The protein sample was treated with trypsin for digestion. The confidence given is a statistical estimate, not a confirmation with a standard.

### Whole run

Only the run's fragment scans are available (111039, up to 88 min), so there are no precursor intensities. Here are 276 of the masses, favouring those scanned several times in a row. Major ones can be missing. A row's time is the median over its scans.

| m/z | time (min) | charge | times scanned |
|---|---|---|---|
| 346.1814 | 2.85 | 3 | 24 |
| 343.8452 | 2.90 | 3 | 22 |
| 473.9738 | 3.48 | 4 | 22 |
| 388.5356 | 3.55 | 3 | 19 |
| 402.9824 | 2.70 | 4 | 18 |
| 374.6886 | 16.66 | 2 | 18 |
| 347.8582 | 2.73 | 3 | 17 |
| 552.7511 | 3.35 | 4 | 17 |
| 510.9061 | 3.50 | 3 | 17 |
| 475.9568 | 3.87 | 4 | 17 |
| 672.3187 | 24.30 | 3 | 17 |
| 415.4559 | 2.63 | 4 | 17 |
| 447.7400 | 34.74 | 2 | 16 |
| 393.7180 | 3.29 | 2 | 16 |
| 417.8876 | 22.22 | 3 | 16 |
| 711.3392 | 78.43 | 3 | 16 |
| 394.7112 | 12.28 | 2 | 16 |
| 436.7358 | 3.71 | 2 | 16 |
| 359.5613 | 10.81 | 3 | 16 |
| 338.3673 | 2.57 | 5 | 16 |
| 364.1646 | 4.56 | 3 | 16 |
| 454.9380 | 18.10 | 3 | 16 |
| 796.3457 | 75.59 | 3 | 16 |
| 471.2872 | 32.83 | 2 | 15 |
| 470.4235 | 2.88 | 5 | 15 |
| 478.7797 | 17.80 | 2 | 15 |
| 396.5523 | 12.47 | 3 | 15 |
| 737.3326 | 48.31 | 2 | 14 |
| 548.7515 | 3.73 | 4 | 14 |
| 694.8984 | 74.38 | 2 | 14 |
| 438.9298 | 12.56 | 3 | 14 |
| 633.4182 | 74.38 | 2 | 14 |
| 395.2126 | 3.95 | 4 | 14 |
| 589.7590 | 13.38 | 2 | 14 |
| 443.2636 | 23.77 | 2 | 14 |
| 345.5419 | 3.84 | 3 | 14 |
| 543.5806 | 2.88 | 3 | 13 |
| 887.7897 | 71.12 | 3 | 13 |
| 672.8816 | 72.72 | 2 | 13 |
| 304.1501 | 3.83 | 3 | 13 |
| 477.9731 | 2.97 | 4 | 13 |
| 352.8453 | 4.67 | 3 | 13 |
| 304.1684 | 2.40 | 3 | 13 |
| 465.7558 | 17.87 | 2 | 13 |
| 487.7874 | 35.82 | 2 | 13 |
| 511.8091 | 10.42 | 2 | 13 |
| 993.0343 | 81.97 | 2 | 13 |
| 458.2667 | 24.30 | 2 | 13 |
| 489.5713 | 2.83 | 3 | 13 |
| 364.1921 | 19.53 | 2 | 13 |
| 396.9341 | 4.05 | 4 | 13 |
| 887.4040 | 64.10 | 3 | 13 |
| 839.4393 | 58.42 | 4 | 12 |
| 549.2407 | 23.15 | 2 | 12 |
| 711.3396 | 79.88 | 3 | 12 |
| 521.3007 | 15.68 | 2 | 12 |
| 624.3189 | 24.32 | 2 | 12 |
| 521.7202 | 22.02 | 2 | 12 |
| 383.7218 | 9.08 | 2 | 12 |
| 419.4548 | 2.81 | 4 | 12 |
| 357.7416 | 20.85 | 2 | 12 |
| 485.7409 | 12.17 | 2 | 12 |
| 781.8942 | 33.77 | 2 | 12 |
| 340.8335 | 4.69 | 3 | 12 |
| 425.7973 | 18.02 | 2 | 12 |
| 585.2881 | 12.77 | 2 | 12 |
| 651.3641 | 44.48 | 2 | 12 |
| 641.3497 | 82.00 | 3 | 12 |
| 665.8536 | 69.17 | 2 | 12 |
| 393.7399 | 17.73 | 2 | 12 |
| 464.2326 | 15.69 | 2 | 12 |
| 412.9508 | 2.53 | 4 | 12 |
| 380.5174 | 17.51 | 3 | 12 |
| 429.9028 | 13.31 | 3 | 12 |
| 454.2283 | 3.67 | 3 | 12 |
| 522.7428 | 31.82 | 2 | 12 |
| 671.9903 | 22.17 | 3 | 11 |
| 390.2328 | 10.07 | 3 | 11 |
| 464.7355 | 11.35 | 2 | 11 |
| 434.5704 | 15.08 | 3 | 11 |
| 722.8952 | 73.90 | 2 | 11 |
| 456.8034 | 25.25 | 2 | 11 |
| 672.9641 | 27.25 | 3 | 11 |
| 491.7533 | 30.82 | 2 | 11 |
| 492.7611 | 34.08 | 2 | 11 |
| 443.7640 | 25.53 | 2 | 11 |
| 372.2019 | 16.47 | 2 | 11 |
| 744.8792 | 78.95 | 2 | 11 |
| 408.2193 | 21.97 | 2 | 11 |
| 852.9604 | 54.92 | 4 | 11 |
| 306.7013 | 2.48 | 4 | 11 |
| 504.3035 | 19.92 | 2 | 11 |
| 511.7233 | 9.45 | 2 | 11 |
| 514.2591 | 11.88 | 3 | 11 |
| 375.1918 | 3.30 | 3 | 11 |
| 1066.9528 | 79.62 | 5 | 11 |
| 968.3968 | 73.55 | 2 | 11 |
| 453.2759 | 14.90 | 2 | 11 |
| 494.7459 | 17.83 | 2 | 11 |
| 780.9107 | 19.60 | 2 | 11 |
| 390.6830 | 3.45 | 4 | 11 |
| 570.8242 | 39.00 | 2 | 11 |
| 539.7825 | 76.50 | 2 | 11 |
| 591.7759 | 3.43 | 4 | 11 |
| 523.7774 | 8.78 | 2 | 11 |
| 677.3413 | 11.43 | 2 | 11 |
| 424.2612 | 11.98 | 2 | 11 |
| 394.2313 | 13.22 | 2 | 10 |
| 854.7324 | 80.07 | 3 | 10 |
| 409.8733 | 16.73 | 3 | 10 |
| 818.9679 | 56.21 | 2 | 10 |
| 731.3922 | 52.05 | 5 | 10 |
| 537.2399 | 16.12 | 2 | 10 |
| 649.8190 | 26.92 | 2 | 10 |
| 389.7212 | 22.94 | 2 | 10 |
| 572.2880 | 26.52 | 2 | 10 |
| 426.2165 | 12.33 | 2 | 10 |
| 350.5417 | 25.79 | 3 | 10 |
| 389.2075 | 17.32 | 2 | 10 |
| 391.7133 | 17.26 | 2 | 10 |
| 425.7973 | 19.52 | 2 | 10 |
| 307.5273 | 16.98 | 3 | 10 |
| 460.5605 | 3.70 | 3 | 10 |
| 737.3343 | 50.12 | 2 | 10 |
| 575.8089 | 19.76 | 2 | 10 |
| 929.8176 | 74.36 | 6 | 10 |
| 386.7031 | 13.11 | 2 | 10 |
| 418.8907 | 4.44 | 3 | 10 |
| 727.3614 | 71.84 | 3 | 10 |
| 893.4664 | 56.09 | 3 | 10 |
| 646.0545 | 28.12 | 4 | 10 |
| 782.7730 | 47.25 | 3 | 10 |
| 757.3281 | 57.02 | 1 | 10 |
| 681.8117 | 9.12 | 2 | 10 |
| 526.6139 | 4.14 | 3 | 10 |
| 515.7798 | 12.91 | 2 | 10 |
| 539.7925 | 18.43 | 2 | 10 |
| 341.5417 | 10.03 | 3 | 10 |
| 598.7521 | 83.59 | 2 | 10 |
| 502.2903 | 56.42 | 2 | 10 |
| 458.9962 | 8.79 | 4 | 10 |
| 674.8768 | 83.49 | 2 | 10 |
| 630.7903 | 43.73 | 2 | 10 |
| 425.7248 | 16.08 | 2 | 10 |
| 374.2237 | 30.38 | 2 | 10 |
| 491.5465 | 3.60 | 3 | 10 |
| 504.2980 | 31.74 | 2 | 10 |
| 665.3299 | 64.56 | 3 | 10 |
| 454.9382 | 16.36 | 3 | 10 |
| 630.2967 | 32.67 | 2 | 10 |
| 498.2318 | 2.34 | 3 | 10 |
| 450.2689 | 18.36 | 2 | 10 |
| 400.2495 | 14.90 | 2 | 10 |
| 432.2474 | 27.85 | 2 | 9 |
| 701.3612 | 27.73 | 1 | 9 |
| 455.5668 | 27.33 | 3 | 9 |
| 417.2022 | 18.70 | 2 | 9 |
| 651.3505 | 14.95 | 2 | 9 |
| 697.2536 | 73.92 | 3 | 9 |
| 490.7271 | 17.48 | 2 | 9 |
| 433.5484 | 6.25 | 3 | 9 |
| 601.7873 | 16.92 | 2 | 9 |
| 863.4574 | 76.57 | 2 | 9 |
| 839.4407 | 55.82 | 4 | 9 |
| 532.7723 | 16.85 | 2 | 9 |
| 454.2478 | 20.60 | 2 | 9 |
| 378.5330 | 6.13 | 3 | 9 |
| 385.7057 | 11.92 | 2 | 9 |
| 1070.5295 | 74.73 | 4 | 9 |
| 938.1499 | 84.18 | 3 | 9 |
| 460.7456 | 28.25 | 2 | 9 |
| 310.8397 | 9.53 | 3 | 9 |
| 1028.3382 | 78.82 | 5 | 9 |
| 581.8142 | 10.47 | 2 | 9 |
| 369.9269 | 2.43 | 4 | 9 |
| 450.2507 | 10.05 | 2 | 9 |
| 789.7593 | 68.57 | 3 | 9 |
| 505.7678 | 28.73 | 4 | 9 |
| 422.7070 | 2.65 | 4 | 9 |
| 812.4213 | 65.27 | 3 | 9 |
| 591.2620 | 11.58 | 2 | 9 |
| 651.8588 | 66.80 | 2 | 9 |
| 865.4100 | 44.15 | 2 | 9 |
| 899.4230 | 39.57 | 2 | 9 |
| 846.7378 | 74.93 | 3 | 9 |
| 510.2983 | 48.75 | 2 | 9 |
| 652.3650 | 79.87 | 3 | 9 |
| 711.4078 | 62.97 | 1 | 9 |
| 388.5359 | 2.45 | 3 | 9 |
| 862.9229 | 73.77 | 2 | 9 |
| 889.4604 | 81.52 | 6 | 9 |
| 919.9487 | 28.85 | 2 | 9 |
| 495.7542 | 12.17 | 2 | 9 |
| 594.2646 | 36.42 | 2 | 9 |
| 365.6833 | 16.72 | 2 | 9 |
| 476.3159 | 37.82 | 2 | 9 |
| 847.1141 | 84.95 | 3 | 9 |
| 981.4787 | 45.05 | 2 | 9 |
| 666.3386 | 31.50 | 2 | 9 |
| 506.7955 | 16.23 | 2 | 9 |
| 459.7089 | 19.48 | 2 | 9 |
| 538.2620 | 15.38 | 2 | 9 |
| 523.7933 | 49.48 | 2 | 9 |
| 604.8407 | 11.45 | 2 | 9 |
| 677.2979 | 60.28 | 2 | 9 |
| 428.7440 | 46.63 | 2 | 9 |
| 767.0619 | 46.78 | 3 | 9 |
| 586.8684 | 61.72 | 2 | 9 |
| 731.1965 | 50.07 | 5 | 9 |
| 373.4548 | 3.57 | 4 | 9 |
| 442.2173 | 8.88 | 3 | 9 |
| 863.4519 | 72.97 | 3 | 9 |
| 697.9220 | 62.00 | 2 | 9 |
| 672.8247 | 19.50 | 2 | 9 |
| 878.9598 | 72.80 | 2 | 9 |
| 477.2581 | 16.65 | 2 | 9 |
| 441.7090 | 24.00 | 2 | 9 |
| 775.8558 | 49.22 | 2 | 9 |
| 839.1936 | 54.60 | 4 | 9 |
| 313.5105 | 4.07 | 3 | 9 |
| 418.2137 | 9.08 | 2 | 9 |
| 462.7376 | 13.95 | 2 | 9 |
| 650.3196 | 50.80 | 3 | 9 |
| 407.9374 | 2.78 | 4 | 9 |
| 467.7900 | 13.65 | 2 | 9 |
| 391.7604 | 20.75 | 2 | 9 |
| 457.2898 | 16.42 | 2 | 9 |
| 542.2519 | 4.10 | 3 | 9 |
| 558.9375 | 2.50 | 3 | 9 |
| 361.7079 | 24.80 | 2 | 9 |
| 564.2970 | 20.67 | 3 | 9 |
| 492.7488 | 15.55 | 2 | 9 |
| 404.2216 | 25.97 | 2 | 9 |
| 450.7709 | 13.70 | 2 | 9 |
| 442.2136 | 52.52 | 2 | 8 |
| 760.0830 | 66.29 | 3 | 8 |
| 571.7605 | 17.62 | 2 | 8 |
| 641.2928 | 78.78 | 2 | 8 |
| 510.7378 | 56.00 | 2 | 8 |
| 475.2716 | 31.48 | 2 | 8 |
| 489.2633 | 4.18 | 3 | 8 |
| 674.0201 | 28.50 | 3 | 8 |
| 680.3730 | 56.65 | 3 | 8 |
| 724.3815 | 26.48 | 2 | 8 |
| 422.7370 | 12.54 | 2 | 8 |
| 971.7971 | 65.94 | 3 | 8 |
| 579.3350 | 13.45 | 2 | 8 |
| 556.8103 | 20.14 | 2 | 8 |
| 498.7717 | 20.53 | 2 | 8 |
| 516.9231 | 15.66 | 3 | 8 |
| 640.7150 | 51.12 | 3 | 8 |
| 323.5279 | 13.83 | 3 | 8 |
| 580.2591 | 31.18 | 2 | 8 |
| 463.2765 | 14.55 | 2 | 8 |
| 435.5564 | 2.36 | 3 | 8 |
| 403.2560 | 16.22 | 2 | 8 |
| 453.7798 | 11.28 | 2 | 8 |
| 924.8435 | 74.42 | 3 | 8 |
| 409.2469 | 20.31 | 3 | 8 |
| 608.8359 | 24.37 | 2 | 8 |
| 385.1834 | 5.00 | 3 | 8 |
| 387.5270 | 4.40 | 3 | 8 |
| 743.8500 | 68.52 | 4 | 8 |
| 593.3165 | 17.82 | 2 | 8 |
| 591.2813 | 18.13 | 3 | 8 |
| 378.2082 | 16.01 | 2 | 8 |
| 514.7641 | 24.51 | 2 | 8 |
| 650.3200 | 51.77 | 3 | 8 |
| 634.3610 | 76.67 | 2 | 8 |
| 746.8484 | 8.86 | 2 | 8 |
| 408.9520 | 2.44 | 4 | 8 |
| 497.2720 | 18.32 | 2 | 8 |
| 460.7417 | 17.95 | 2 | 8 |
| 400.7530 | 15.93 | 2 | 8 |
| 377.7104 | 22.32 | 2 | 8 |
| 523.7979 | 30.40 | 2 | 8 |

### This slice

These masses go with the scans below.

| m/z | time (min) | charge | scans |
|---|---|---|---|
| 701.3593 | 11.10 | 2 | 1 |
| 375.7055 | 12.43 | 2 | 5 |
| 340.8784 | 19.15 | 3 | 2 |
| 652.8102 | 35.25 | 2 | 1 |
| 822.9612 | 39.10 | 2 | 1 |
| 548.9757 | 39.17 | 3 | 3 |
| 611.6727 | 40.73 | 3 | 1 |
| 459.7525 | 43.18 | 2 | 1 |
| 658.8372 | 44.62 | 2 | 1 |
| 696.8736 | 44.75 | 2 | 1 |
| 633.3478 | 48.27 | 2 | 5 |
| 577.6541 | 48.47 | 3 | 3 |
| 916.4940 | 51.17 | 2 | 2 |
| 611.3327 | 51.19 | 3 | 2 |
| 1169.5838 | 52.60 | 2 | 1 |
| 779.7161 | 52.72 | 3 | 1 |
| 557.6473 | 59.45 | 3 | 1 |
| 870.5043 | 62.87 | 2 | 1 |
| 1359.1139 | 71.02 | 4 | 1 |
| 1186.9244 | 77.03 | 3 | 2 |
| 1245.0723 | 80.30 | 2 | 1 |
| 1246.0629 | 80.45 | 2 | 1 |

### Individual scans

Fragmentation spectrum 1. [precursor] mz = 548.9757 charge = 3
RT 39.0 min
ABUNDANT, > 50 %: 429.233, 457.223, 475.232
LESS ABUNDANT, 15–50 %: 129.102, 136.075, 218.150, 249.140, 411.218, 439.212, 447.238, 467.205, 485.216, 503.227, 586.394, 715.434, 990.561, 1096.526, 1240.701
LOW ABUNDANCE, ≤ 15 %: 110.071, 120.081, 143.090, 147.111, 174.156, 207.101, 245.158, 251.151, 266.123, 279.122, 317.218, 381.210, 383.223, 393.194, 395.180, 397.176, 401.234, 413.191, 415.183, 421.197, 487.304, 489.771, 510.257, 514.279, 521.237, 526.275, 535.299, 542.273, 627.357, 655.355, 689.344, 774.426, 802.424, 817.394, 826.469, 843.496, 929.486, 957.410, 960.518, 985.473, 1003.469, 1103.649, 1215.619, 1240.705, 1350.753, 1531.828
Peak assignments: 110.071 [H immonium]; 120.081 [F immonium]; 129.102 [y1-H2O]; 136.075 [Y immonium]; 147.111 [y1]; 218.150 [y2]; 317.218 [y3]; 514.279 [a4]; 526.275 [QHLF internal]; 542.273 [b4]; 586.394 [y6]; 627.357 [a5]; 655.355 [b5]; 715.434 [y7]; 774.426 [a6]; 802.424 [b6]; 826.469 [y8-NH3]; 843.496 [y8]; 990.561 [y9]; 1103.649 [y10]; 1215.619 [b10]; 1240.705 [y11]; 1350.753 [y12-H2O]; 1531.828 [y13]
Match: IYQHLFQEGVLVAK (firm)

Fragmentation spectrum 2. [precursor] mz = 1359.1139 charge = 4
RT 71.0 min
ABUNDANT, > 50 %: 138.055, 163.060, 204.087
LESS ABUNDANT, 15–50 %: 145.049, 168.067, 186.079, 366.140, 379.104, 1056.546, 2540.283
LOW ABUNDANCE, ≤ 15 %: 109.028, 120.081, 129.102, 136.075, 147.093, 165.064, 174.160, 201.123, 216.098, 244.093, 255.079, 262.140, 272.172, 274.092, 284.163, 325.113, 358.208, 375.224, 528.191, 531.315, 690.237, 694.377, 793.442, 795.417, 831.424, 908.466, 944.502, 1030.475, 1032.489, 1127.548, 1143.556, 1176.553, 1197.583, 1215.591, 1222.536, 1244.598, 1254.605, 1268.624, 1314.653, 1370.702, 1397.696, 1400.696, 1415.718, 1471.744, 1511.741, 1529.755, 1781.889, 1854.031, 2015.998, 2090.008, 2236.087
Peak assignments: 120.081 [F immonium]; 129.102 [y1-H2O]; 136.075 [Y immonium]; 138.055 [HexNAc fragment]; 168.067 [HexNAc-2H2O]; 186.079 [HexNAc-H2O]; 201.123 [VT internal]; 204.087 [HexNAc]; 216.098 [a2]; 244.093 [b2]; 262.140 [y2]; 366.140 [HexHexNAc]; 375.224 [y3]; 528.191 [Hex2HexNAc]; 531.315 [y5]; 694.377 [y6]; 793.442 [y7]; 908.466 [y8]; 1030.475 [b8]; 1032.489 [Y3^4+]; 1143.556 [b9]; 1197.583 [b10-NH3]; 1254.605 [Y1^3+]; 1397.696 [y25^2+]; 1511.741 [b13-NH3]
Match: ENLFFNHQLAVTNPVSNYTTNVFDVYGVIDK with an N-glycan of about 1874 Da, composition not settled, taking the precursor as the M+1 isotope peak (good)

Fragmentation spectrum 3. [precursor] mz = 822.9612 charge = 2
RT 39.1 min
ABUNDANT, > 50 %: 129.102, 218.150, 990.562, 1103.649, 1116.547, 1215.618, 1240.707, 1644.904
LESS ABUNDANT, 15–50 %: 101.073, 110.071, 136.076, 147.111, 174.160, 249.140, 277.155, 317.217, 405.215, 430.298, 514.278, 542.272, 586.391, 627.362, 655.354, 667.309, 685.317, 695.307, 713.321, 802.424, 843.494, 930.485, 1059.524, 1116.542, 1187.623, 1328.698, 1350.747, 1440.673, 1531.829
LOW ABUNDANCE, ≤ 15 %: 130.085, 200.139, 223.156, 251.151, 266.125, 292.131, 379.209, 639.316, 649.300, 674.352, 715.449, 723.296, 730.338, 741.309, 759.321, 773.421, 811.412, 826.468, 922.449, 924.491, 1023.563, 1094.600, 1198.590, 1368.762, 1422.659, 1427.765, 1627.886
The same neutral mass as scan 1, in a different charge state and at about the same time. The peaks in common include scan 1's y2, y3, y6, y8, y9, y10, y11 and y13.
Peak assignments: 110.071 [H immonium]; 129.102 [y1-H2O]; 130.085 [y1-NH3]; 136.076 [Y immonium]; 147.111 [y1]; 200.139 [y2-H2O]; 218.150 [y2]; 223.156 [HL-CO internal]; 251.151 [HL internal]; 266.125 [QH internal]; 277.155 [b2]; 292.131 [YQ internal]; 317.217 [y3]; 379.209 [QHL internal]; 405.215 [b3]; 430.298 [y4]; 514.278 [a4]; 542.272 [b4]; 586.391 [y6]; 627.362 [a5]; 655.354 [b5]; 802.424 [b6]; 826.468 [y8-NH3]; 843.494 [y8]; 930.485 [b7]; 990.562 [y9]; 1059.524 [b8]; 1103.649 [y10]; 1116.547 [b9]; 1187.623 [a10]; 1198.590 [b10-NH3]; 1215.618 [b10]; 1240.707 [y11]; 1328.698 [b11]; 1350.747 [y12-H2O]; 1368.762 [y12]; 1427.765 [b12]; 1531.829 [y13]; 1644.904 [prec]
Match: IYQHLFQEGVLVAK (firm)

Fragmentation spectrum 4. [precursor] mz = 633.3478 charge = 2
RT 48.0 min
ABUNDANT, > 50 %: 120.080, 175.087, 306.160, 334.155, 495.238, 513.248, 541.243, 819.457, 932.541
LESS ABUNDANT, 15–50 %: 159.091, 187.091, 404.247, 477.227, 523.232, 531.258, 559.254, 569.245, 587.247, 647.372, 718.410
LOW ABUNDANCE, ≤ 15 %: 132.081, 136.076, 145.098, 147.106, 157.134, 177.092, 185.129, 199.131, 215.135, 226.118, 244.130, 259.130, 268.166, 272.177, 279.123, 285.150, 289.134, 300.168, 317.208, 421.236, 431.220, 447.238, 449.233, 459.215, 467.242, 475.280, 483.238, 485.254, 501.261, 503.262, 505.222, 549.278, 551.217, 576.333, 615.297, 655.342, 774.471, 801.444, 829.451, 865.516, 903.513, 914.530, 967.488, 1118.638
Peak assignments: 120.080 [F immonium]; 159.091 [W immonium]; 226.118 [TAA-H2O internal]; 244.130 [TAA internal]; 272.177 [WL-CO internal]; 300.168 [WL internal]; 306.160 [a2]; 334.155 [b2]; 404.247 [y4]; 447.238 [b3]; 475.280 [y5]; 576.333 [y6]; 647.372 [y7]; 718.410 [y8]; 801.444 [y9-H2O]; 819.457 [y9]; 914.530 [y10-H2O]; 932.541 [y10]
Match: FWLTAATASGIK (firm)

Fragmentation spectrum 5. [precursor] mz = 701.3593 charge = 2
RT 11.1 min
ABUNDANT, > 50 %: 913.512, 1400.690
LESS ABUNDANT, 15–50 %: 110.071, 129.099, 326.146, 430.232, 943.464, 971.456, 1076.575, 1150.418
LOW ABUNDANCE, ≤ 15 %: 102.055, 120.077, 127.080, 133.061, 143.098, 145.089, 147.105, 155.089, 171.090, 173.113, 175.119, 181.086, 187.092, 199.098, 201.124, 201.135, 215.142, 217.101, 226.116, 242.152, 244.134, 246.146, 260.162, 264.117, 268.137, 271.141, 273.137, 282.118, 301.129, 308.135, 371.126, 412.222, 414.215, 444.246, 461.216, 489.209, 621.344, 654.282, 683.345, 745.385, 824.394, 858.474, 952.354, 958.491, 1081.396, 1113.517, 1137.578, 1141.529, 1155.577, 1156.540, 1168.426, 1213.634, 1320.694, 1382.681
Peak assignments: 102.055 [E immonium]; 110.071 [H immonium]; 175.119 [y1]; 308.135 [b3-H2O]; 326.146 [b3]; 461.216 [a4]; 489.209 [b4]; 913.512 [y8]; 1076.575 [y9]; 1213.634 [y10]
Match: STHYPNEIIATR (good)

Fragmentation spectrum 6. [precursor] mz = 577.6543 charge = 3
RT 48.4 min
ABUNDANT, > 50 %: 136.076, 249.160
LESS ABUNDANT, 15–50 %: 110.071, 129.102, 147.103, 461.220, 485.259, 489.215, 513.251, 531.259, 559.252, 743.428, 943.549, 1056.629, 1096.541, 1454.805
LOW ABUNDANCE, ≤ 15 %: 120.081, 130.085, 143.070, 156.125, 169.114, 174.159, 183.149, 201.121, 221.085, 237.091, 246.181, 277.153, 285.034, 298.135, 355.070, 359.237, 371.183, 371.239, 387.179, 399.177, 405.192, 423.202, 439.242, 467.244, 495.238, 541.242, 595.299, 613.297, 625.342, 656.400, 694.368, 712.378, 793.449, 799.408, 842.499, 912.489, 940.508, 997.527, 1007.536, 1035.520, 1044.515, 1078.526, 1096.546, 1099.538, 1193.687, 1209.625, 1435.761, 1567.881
Peak assignments: 110.071 [H immonium]; 120.081 [F immonium]; 129.102 [y1-H2O]; 130.085 [y1-NH3]; 136.076 [Y immonium]; 201.121 [TV internal]; 246.181 [y2]; 249.160 [a2]; 277.153 [b2]; 399.177 [GGFH internal]; 656.400 [y6]; 743.428 [y7]; 842.499 [y8]; 943.549 [y9]; 1056.629 [y10]; 1193.687 [y11]; 1454.805 [y14]; 1567.881 [y15]
Match: YIGGFHLTVSPEAIVK (firm)

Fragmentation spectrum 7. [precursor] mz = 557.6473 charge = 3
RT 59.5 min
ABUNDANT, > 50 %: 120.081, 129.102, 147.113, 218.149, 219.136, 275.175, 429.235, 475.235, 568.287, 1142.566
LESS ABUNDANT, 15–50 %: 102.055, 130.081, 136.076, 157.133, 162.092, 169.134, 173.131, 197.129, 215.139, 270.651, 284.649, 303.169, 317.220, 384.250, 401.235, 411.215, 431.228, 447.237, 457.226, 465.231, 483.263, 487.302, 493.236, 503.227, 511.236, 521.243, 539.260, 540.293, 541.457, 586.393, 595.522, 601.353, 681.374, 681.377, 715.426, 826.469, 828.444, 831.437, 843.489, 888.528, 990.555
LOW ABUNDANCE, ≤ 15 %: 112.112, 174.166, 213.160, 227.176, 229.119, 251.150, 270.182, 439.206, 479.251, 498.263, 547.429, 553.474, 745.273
Relative to scan 3, this peptide measures about 26.01 Da heavier. The peaks in common include scan 3's y1, y2, y3, y6, y8 and y9. Moved by the same mass: that scan's b2 to 303.169, b3 to 431.228, b4 to 568.287, b5 to 681.374, b6 to 828.444.
Peak assignments: 102.055 [E immonium]; 112.112 [a1]; 120.081 [F immonium]; 129.102 [y1-H2O]; 136.076 [Y immonium]; 147.113 [y1]; 218.149 [y2]; 270.182 [GVL internal]; 275.175 [a2]; 284.649 [b4^2+]; 303.169 [b2]; 317.220 [y3]; 431.228 [b3]; 540.293 [a4]; 568.287 [b4]; 586.393 [y6]; 681.374 [b5]; 715.426 [y7]; 826.469 [y8-NH3]; 828.444 [b6]; 843.489 [y8]; 990.555 [y9]; 1142.566 [b9]
Match: (+26)-IYQHLFQEGVLVAK (good)

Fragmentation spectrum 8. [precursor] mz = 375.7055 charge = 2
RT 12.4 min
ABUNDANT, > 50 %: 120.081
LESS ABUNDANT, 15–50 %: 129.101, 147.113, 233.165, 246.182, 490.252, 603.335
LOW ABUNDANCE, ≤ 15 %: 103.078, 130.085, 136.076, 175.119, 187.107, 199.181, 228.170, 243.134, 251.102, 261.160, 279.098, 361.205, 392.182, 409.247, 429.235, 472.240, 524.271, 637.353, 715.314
Peak assignments: no ion series assigned
Match: unassigned

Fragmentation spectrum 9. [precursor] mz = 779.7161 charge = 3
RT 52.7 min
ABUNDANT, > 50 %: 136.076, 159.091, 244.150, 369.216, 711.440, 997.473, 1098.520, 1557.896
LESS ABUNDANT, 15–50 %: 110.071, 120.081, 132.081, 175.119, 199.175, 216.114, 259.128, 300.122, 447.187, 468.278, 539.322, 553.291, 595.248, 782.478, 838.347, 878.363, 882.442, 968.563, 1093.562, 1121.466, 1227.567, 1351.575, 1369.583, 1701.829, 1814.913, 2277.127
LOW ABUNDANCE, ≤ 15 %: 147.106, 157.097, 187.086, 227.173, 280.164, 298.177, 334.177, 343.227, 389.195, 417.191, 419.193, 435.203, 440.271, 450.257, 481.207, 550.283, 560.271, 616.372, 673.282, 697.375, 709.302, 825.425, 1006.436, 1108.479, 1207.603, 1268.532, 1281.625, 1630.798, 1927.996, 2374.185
Peak assignments: 110.071 [H immonium]; 120.081 [F immonium]; 159.091 [W immonium]; 216.114 [a2]; 280.164 [PSL-H2O internal]; 298.177 [PSL internal]; 369.216 [APSL internal]; 417.191 [FTW-H2O internal]; 435.203 [FTW internal]; 468.278 [PSLAV internal]; 709.302 [b7]; 711.440 [y7]; 782.478 [y8]; 838.347 [b8]; 968.563 [y9]; 1006.436 [b10]; 1121.466 [b11]; 1268.532 [b12]; 1351.575 [b13-H2O]; 1369.583 [b13]
Match: GWGEAAHEPADFTWAPSLAVPK (good)

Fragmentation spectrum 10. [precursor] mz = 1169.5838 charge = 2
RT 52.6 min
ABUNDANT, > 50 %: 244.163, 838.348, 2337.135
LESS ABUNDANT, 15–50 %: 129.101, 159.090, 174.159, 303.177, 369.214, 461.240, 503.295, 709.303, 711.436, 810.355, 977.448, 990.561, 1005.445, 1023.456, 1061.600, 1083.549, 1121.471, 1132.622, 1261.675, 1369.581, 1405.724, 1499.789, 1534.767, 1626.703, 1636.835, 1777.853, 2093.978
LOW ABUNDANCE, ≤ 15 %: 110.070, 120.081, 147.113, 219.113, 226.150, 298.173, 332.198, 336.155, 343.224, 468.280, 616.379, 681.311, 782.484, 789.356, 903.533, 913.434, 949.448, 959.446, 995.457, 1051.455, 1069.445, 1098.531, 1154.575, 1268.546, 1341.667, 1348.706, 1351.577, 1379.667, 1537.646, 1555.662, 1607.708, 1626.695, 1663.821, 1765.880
Peak assignments: 110.070 [H immonium]; 120.081 [F immonium]; 129.101 [y1-H2O]; 147.113 [y1]; 159.090 [W immonium]; 244.163 [y2]; 369.214 [APSL internal]; 468.280 [PSLAV internal]; 681.311 [a7]; 709.303 [b7]; 711.436 [y7]; 782.484 [y8]; 810.355 [a8]; 838.348 [b8]; 1121.471 [b11]; 1268.546 [b12]; 1351.577 [b13-H2O]; 1369.581 [b13]; 1499.789 [y14]; 1537.646 [b14-H2O]; 1555.662 [b14]; 1626.695 [b15]; 1765.880 [y16]; 2093.978 [b20]; 2337.135 [prec]
Match: GWGEAAHEPADFTWAPSLAVPK selected as M+1 (good)

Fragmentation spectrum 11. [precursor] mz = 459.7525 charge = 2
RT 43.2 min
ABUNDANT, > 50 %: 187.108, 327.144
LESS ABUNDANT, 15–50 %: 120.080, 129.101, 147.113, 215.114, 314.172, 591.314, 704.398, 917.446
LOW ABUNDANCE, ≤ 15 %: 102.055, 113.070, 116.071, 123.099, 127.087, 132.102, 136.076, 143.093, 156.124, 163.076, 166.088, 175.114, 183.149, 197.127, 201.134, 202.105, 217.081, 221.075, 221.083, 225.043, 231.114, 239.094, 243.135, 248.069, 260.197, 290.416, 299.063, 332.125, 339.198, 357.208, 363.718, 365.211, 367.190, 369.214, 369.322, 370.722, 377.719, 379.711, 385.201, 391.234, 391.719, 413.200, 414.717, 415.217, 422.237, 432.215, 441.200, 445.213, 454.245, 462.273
Peak assignments: 102.055 [E immonium]; 129.101 [y1-H2O]; 147.113 [y1]; 187.108 [a2]; 260.197 [y2]; 314.172 [LEA internal]; 332.125 [EAM internal]; 391.234 [y3]; 445.213 [LEAM internal]; 462.273 [y4]; 591.314 [y5]; 704.398 [y6]
Match: DVLEAMIK (good)

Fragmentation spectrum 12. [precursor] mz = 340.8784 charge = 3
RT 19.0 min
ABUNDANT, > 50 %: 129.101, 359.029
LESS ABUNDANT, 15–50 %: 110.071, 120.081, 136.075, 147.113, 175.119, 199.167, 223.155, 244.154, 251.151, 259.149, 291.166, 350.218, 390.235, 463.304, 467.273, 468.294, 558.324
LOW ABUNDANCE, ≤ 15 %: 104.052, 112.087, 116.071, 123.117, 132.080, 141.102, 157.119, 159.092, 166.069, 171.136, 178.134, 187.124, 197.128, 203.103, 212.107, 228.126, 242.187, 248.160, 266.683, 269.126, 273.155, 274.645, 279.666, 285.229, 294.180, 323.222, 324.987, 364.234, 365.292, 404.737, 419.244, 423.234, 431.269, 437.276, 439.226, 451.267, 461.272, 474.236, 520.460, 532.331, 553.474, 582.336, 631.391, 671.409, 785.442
Peak assignments: 110.071 [H immonium]; 129.101 [y1-H2O]; 147.113 [y1]; 273.155 [y3-H2O]; 279.666 [y6^2+]; 291.166 [y3]; 350.218 [b3]; 364.234 [LHL internal]; 390.235 [y4]; 404.737 [y8^2+]; 461.272 [y5]; 463.304 [b4]; 558.324 [y6]; 631.391 [b6]; 671.409 [y7]
Match: VLHLPAVGSK (firm)

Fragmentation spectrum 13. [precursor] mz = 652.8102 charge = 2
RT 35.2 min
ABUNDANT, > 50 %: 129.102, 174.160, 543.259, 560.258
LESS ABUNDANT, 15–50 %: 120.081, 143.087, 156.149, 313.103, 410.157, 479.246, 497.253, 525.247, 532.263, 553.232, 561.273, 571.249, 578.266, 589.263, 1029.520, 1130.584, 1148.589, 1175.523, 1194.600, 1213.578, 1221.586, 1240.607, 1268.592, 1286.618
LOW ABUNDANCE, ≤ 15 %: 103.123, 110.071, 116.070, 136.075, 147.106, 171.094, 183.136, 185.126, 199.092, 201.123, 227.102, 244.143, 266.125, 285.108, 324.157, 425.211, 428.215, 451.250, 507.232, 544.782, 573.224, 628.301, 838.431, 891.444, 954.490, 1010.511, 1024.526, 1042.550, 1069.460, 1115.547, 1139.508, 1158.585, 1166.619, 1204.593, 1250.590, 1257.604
Peak assignments: no ion series assigned
Match: no reliable match

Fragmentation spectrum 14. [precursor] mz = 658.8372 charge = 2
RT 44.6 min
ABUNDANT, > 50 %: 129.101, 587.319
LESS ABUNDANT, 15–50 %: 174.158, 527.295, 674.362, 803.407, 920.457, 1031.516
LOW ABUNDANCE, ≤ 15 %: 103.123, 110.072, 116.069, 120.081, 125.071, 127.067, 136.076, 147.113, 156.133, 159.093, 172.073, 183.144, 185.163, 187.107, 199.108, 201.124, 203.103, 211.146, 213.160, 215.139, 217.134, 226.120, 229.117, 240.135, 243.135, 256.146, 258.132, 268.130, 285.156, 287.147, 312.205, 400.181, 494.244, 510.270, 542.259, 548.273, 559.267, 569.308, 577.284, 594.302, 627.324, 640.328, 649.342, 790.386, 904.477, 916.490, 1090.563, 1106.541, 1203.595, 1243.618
Peak assignments: 120.081 [F immonium]; 172.073 [b2]; 268.130 [b3-NH3]; 285.156 [b3]; 400.181 [b4]; 510.270 [y5-NH3]; 527.295 [y5]; 674.362 [y6]; 803.407 [y7]; 916.490 [y8]; 1031.516 [y9]
Match: NGLDIEFPGPTR selected as M+1 (good)

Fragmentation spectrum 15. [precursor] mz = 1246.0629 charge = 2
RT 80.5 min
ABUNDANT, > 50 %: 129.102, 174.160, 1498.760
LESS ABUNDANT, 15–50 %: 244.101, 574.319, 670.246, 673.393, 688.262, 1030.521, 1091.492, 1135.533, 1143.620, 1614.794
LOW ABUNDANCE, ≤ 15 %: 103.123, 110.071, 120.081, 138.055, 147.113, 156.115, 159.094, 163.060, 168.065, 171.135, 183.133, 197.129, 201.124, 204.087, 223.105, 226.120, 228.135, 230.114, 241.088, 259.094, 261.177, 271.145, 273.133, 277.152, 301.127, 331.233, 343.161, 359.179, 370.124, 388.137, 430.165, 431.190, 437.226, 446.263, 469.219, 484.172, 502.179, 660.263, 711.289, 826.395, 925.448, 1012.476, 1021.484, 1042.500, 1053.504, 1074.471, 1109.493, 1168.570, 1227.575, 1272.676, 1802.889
Peak assignments: 129.102 [y1-H2O]; 147.113 [y1]; 159.094 [W immonium]; 259.094 [b2]; 331.233 [y3]; 343.161 [VQD internal]; 370.124 [b3-H2O]; 388.137 [b3]; 446.263 [y4]; 484.172 [b4-H2O]; 502.179 [b4]; 574.319 [y5]; 660.263 [a5]; 670.246 [b5-H2O]; 673.393 [y6]; 688.262 [b5]; 1042.500 [y18-H2O^2+]; 1143.620 [y10]; 1272.676 [y11]; 1498.760 [y13]
Match: EEENWSTDPEEIEEVVQDAIK selected as M+2 (firm)

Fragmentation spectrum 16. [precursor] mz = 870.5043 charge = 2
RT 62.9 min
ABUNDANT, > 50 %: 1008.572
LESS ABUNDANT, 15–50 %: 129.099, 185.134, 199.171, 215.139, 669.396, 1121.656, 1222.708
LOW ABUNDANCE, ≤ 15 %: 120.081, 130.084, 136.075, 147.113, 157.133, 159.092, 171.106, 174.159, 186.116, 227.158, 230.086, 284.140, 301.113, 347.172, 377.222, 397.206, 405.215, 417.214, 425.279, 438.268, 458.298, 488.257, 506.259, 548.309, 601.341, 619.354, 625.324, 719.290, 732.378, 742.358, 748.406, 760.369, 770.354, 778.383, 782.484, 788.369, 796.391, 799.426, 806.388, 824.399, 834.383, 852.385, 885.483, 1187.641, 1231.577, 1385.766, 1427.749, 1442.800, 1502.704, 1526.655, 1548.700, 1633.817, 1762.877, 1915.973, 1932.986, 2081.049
Peak assignments: 136.075 [Y immonium]; 147.113 [y1]; 157.133 [a2]; 405.215 [ALGY internal]; 458.298 [y4]; 601.341 [b6-H2O]; 619.354 [b6]; 669.396 [y6]; 782.484 [y7]; 1008.572 [y9]; 1121.656 [y10]; 1222.708 [y11]; 1385.766 [y12]; 1442.800 [y13]
Match: IALGYTLPELPNPITK (firm)

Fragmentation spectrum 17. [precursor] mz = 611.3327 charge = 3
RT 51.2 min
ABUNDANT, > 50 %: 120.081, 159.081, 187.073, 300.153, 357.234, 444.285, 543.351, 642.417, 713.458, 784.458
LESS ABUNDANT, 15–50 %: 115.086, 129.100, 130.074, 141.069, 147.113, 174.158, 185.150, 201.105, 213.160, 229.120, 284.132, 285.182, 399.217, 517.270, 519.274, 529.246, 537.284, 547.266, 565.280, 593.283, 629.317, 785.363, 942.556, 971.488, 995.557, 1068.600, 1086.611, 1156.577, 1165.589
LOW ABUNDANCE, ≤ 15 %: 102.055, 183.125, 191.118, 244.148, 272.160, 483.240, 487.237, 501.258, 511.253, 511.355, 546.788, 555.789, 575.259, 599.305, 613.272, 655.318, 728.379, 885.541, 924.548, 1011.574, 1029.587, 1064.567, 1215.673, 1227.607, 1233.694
Peak assignments: 102.055 [E immonium]; 120.081 [F immonium]; 147.113 [y1]; 187.073 [b2]; 213.160 [LV internal]; 229.120 [VE internal]; 272.160 [a3]; 300.153 [b3]; 357.234 [y7^2+]; 399.217 [b4]; 444.285 [y4]; 543.351 [y5]; 599.305 [b6]; 642.417 [y6]; 713.458 [y7]; 885.541 [y9]; 924.548 [y10-H2O]; 942.556 [y10]; 1011.574 [y11-H2O]; 1029.587 [y11]; 1068.600 [y12-H2O]; 1086.611 [y12]; 1215.673 [y13-H2O]; 1233.694 [y13]
Match: GELVEAFGSGTAAVVSPIK (firm)
Another precursor seems to contribute: AANDSFAANWGVMVSHR [z=3] - 629.317 [y5]; 971.488 [y8]; 1156.577 [y10]; 1227.607 [y11]

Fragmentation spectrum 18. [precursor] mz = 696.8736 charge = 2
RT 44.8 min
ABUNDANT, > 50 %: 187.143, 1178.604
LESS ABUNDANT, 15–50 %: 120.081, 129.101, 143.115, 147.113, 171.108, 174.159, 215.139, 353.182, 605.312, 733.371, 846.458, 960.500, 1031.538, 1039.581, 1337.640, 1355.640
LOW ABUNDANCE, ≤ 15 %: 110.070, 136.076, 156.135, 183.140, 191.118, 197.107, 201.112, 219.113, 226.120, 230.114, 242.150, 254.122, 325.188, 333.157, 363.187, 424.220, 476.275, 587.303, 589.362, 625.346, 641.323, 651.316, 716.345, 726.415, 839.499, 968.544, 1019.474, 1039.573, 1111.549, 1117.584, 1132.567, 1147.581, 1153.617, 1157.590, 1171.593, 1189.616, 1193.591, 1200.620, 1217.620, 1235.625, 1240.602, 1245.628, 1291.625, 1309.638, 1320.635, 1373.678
Peak assignments: 120.081 [F immonium]; 129.101 [y1-H2O]; 147.113 [y1]; 187.143 [a2]; 191.118 [FA-CO internal]; 215.139 [b2]; 219.113 [FA internal]; 242.150 [IQ internal]; 333.157 [FAN internal]; 363.187 [y3]; 476.275 [y4]; 587.303 [y5-H2O]; 605.312 [y5]; 716.345 [y6-NH3]; 733.371 [y6]; 846.458 [y7]; 960.500 [y8]; 1031.538 [y9]; 1117.584 [b10]; 1178.604 [y10]
Match: TIFANIQEISEK (firm)

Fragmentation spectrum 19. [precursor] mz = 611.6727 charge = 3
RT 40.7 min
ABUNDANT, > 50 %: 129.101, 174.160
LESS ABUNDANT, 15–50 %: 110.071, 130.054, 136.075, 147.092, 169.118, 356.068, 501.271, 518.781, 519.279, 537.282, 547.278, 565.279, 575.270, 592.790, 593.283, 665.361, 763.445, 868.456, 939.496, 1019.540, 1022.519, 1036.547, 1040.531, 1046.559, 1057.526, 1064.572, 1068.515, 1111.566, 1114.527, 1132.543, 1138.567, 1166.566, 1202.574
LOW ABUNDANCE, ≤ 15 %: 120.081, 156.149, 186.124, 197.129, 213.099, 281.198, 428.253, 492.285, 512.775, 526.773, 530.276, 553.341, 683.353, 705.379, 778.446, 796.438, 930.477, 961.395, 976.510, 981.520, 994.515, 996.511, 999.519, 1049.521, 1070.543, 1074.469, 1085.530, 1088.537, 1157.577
Peak assignments: 129.101 [y1-H2O]; 136.075 [Y immonium]; 492.285 [y4]; 518.781 [y9^2+]; 519.279 [y9^2+ isotope]; 665.361 [b7-H2O]; 778.446 [b8-H2O]; 868.456 [y7]; 939.496 [y8]; 1036.547 [y9]
Match: ETAGKPVIPAYNVLMTK selected as M+1 (good)

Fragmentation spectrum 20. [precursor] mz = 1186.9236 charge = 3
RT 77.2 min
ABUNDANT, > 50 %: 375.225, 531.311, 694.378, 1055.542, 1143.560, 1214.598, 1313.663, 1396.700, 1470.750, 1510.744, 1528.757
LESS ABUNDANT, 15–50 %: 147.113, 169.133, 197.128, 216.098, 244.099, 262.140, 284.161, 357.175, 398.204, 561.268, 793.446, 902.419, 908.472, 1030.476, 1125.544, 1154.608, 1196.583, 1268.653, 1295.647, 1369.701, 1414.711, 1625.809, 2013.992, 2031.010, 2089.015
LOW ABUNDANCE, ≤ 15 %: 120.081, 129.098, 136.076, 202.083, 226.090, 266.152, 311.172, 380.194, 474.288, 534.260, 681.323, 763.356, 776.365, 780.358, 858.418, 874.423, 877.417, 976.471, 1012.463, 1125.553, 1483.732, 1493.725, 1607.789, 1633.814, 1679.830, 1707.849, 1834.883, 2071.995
Peak assignments: 120.081 [F immonium]; 136.076 [Y immonium]; 147.113 [y1]; 169.133 [PV-CO internal]; 197.128 [PV internal]; 202.083 [SN internal]; 216.098 [a2]; 262.140 [y2]; 266.152 [PVS-H2O internal]; 284.161 [PVS internal]; 311.172 [NPV internal]; 357.175 [b3]; 375.225 [y3]; 398.204 [NPVS internal]; 474.288 [y4]; 531.311 [y5]; 561.268 [PVSNY internal]; 694.378 [y6]; 793.446 [y7]; 874.423 [y15^2+]; 902.419 [b7]; 908.472 [y8]; 1012.463 [b8-H2O]; 1030.476 [b8]; 1055.542 [y9]; 1125.544 [b9-H2O]; 1143.560 [b9]; 1154.608 [y10]; 1196.583 [b10-H2O]; 1214.598 [b10]; 1268.653 [y11]; 1295.647 [b11-H2O]; 1313.663 [b11]; 1369.701 [y12]; 1396.700 [b12-H2O]; 1414.711 [b12]; 1470.750 [y13]; 1510.744 [b13-H2O]; 1528.757 [b13]; 1607.789 [b14-H2O]; 1625.809 [b14]; 1633.814 [y14]; 1707.849 [b15-NH3]; 1834.883 [y16]; 2013.992 [y18-NH3]; 2031.010 [y18]; 2071.995 [b18-NH3]; 2089.015 [b18]
Match: ENLFFNHQLAVTNPVSNYTTNVFDVYGVIDK (firm)

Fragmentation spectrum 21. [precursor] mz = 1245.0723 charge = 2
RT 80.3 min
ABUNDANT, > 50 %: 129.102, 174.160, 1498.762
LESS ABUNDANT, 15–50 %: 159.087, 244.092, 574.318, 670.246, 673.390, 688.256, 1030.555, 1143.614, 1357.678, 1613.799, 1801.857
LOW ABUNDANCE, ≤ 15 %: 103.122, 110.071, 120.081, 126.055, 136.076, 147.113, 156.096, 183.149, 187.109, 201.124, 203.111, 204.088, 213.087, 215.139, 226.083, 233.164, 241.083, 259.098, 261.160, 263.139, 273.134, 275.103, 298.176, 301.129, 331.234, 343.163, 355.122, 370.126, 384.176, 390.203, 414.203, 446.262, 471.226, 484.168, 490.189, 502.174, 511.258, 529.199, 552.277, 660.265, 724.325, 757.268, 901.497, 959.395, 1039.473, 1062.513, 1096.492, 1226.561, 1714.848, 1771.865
Peak assignments: 129.102 [y1-H2O]; 147.113 [y1]; 213.087 [DP internal]; 226.083 [EN-H2O internal]; 241.083 [b2-H2O]; 244.092 [EN internal]; 259.098 [b2]; 273.134 [NW-CO internal]; 301.129 [NW internal]; 331.234 [y3]; 343.163 [VQD internal]; 370.126 [b3-H2O]; 446.262 [y4]; 484.168 [b4-H2O]; 490.189 [WSTD internal]; 502.174 [b4]; 574.318 [y5]; 660.265 [a5]; 670.246 [b5-H2O]; 673.390 [y6]; 688.256 [b5]; 757.268 [b6-H2O]; 901.497 [y8]; 1030.555 [y9]; 1143.614 [y10]; 1498.762 [y13]; 1613.799 [y14]; 1714.848 [y15]; 1801.857 [y16]
Match: EEENWSTDPEEIEEVVQDAIK (good)

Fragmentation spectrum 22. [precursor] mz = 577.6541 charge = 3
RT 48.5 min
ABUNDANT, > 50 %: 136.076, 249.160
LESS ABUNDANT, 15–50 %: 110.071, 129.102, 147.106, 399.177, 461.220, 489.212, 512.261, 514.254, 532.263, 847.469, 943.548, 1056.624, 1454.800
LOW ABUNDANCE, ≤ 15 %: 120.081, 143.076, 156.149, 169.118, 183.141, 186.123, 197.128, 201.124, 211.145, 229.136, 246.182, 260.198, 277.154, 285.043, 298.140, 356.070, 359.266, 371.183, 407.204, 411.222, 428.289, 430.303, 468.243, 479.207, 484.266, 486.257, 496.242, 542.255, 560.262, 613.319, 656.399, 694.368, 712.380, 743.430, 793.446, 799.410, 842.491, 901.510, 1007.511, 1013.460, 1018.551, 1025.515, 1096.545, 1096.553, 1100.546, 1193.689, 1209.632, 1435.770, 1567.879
The same precursor as scan 6 and at about the same time. Recurring here: that scan's y6, y7, y8, y9, y10, y11, y14 and y15.
Peak assignments: 110.071 [H immonium]; 120.081 [F immonium]; 129.102 [y1-H2O]; 136.076 [Y immonium]; 201.124 [TV internal]; 246.182 [y2]; 249.160 [a2]; 277.154 [b2]; 298.140 [PEA internal]; 359.266 [y3]; 399.177 [GGFH internal]; 411.222 [PEAI internal]; 430.303 [y4]; 656.399 [y6]; 743.430 [y7]; 842.491 [y8]; 943.548 [y9]; 1056.624 [y10]; 1193.689 [y11]; 1454.800 [y14]; 1567.879 [y15]
Match: YIGGFHLTVSPEAIVK (firm)

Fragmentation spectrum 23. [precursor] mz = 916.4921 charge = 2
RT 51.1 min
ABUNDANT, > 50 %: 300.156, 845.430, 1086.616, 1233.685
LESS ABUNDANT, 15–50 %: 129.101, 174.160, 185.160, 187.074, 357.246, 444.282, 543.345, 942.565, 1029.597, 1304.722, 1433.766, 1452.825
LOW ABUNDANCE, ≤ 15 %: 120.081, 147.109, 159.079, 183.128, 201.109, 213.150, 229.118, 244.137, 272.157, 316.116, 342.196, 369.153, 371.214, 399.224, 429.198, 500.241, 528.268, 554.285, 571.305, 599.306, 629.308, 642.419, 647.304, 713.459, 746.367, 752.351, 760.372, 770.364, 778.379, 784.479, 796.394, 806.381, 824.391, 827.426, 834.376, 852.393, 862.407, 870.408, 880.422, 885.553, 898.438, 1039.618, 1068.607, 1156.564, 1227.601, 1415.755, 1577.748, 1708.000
The same neutral mass as scan 17, in a different charge state and at about the same time. Recurring here: scan 17's y4, y5, y6, y7, y10, y11, y12 and y13.
Peak assignments: 120.081 [F immonium]; 129.101 [y1-H2O]; 187.074 [b2]; 229.118 [VE internal]; 300.156 [b3]; 357.246 [y3]; 399.224 [b4]; 444.282 [y4]; 528.268 [b5]; 543.345 [y5]; 599.306 [b6]; 642.419 [y6]; 713.459 [y7]; 746.367 [b7]; 942.565 [y10]; 1029.597 [y11]; 1068.607 [y12-H2O]; 1086.616 [y12]; 1233.685 [y13]; 1304.722 [y14]; 1415.755 [y15-H2O]; 1433.766 [y15]
Match: GELVEAFGSGTAAVVSPIK (firm)

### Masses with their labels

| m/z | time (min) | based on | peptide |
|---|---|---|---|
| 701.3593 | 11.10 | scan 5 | STHYPNEIIATR |
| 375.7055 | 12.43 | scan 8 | unknown |
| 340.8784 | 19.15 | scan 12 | VLHLPAVGSK |
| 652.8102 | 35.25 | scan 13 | unknown |
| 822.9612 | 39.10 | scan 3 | IYQHLFQEGVLVAK |
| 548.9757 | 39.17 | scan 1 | IYQHLFQEGVLVAK |
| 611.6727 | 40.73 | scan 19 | ETAGKPVIPAYNVLMTK selected as M+1 |
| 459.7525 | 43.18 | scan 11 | DVLEAMIK |
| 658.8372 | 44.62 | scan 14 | NGLDIEFPGPTR selected as M+1 |
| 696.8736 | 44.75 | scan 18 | TIFANIQEISEK |
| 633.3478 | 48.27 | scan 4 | FWLTAATASGIK |
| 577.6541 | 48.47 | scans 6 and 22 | YIGGFHLTVSPEAIVK |
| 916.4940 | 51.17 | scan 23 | GELVEAFGSGTAAVVSPIK |
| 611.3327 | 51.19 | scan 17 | GELVEAFGSGTAAVVSPIK |
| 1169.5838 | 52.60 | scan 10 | GWGEAAHEPADFTWAPSLAVPK selected as M+1 |
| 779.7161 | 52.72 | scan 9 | GWGEAAHEPADFTWAPSLAVPK |
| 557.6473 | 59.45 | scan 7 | (+26)-IYQHLFQEGVLVAK |
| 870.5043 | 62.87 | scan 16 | IALGYTLPELPNPITK |
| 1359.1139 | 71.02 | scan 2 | ENLFFNHQLAVTNPVSNYTTNVFDVYGVIDK with an N-glycan of about 1874 Da, composition not settled, taking the precursor as the M+1 isotope peak |
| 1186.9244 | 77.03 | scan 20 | ENLFFNHQLAVTNPVSNYTTNVFDVYGVIDK |
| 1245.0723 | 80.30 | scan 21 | EEENWSTDPEEIEEVVQDAIK |
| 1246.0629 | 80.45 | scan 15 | EEENWSTDPEEIEEVVQDAIK selected as M+2 |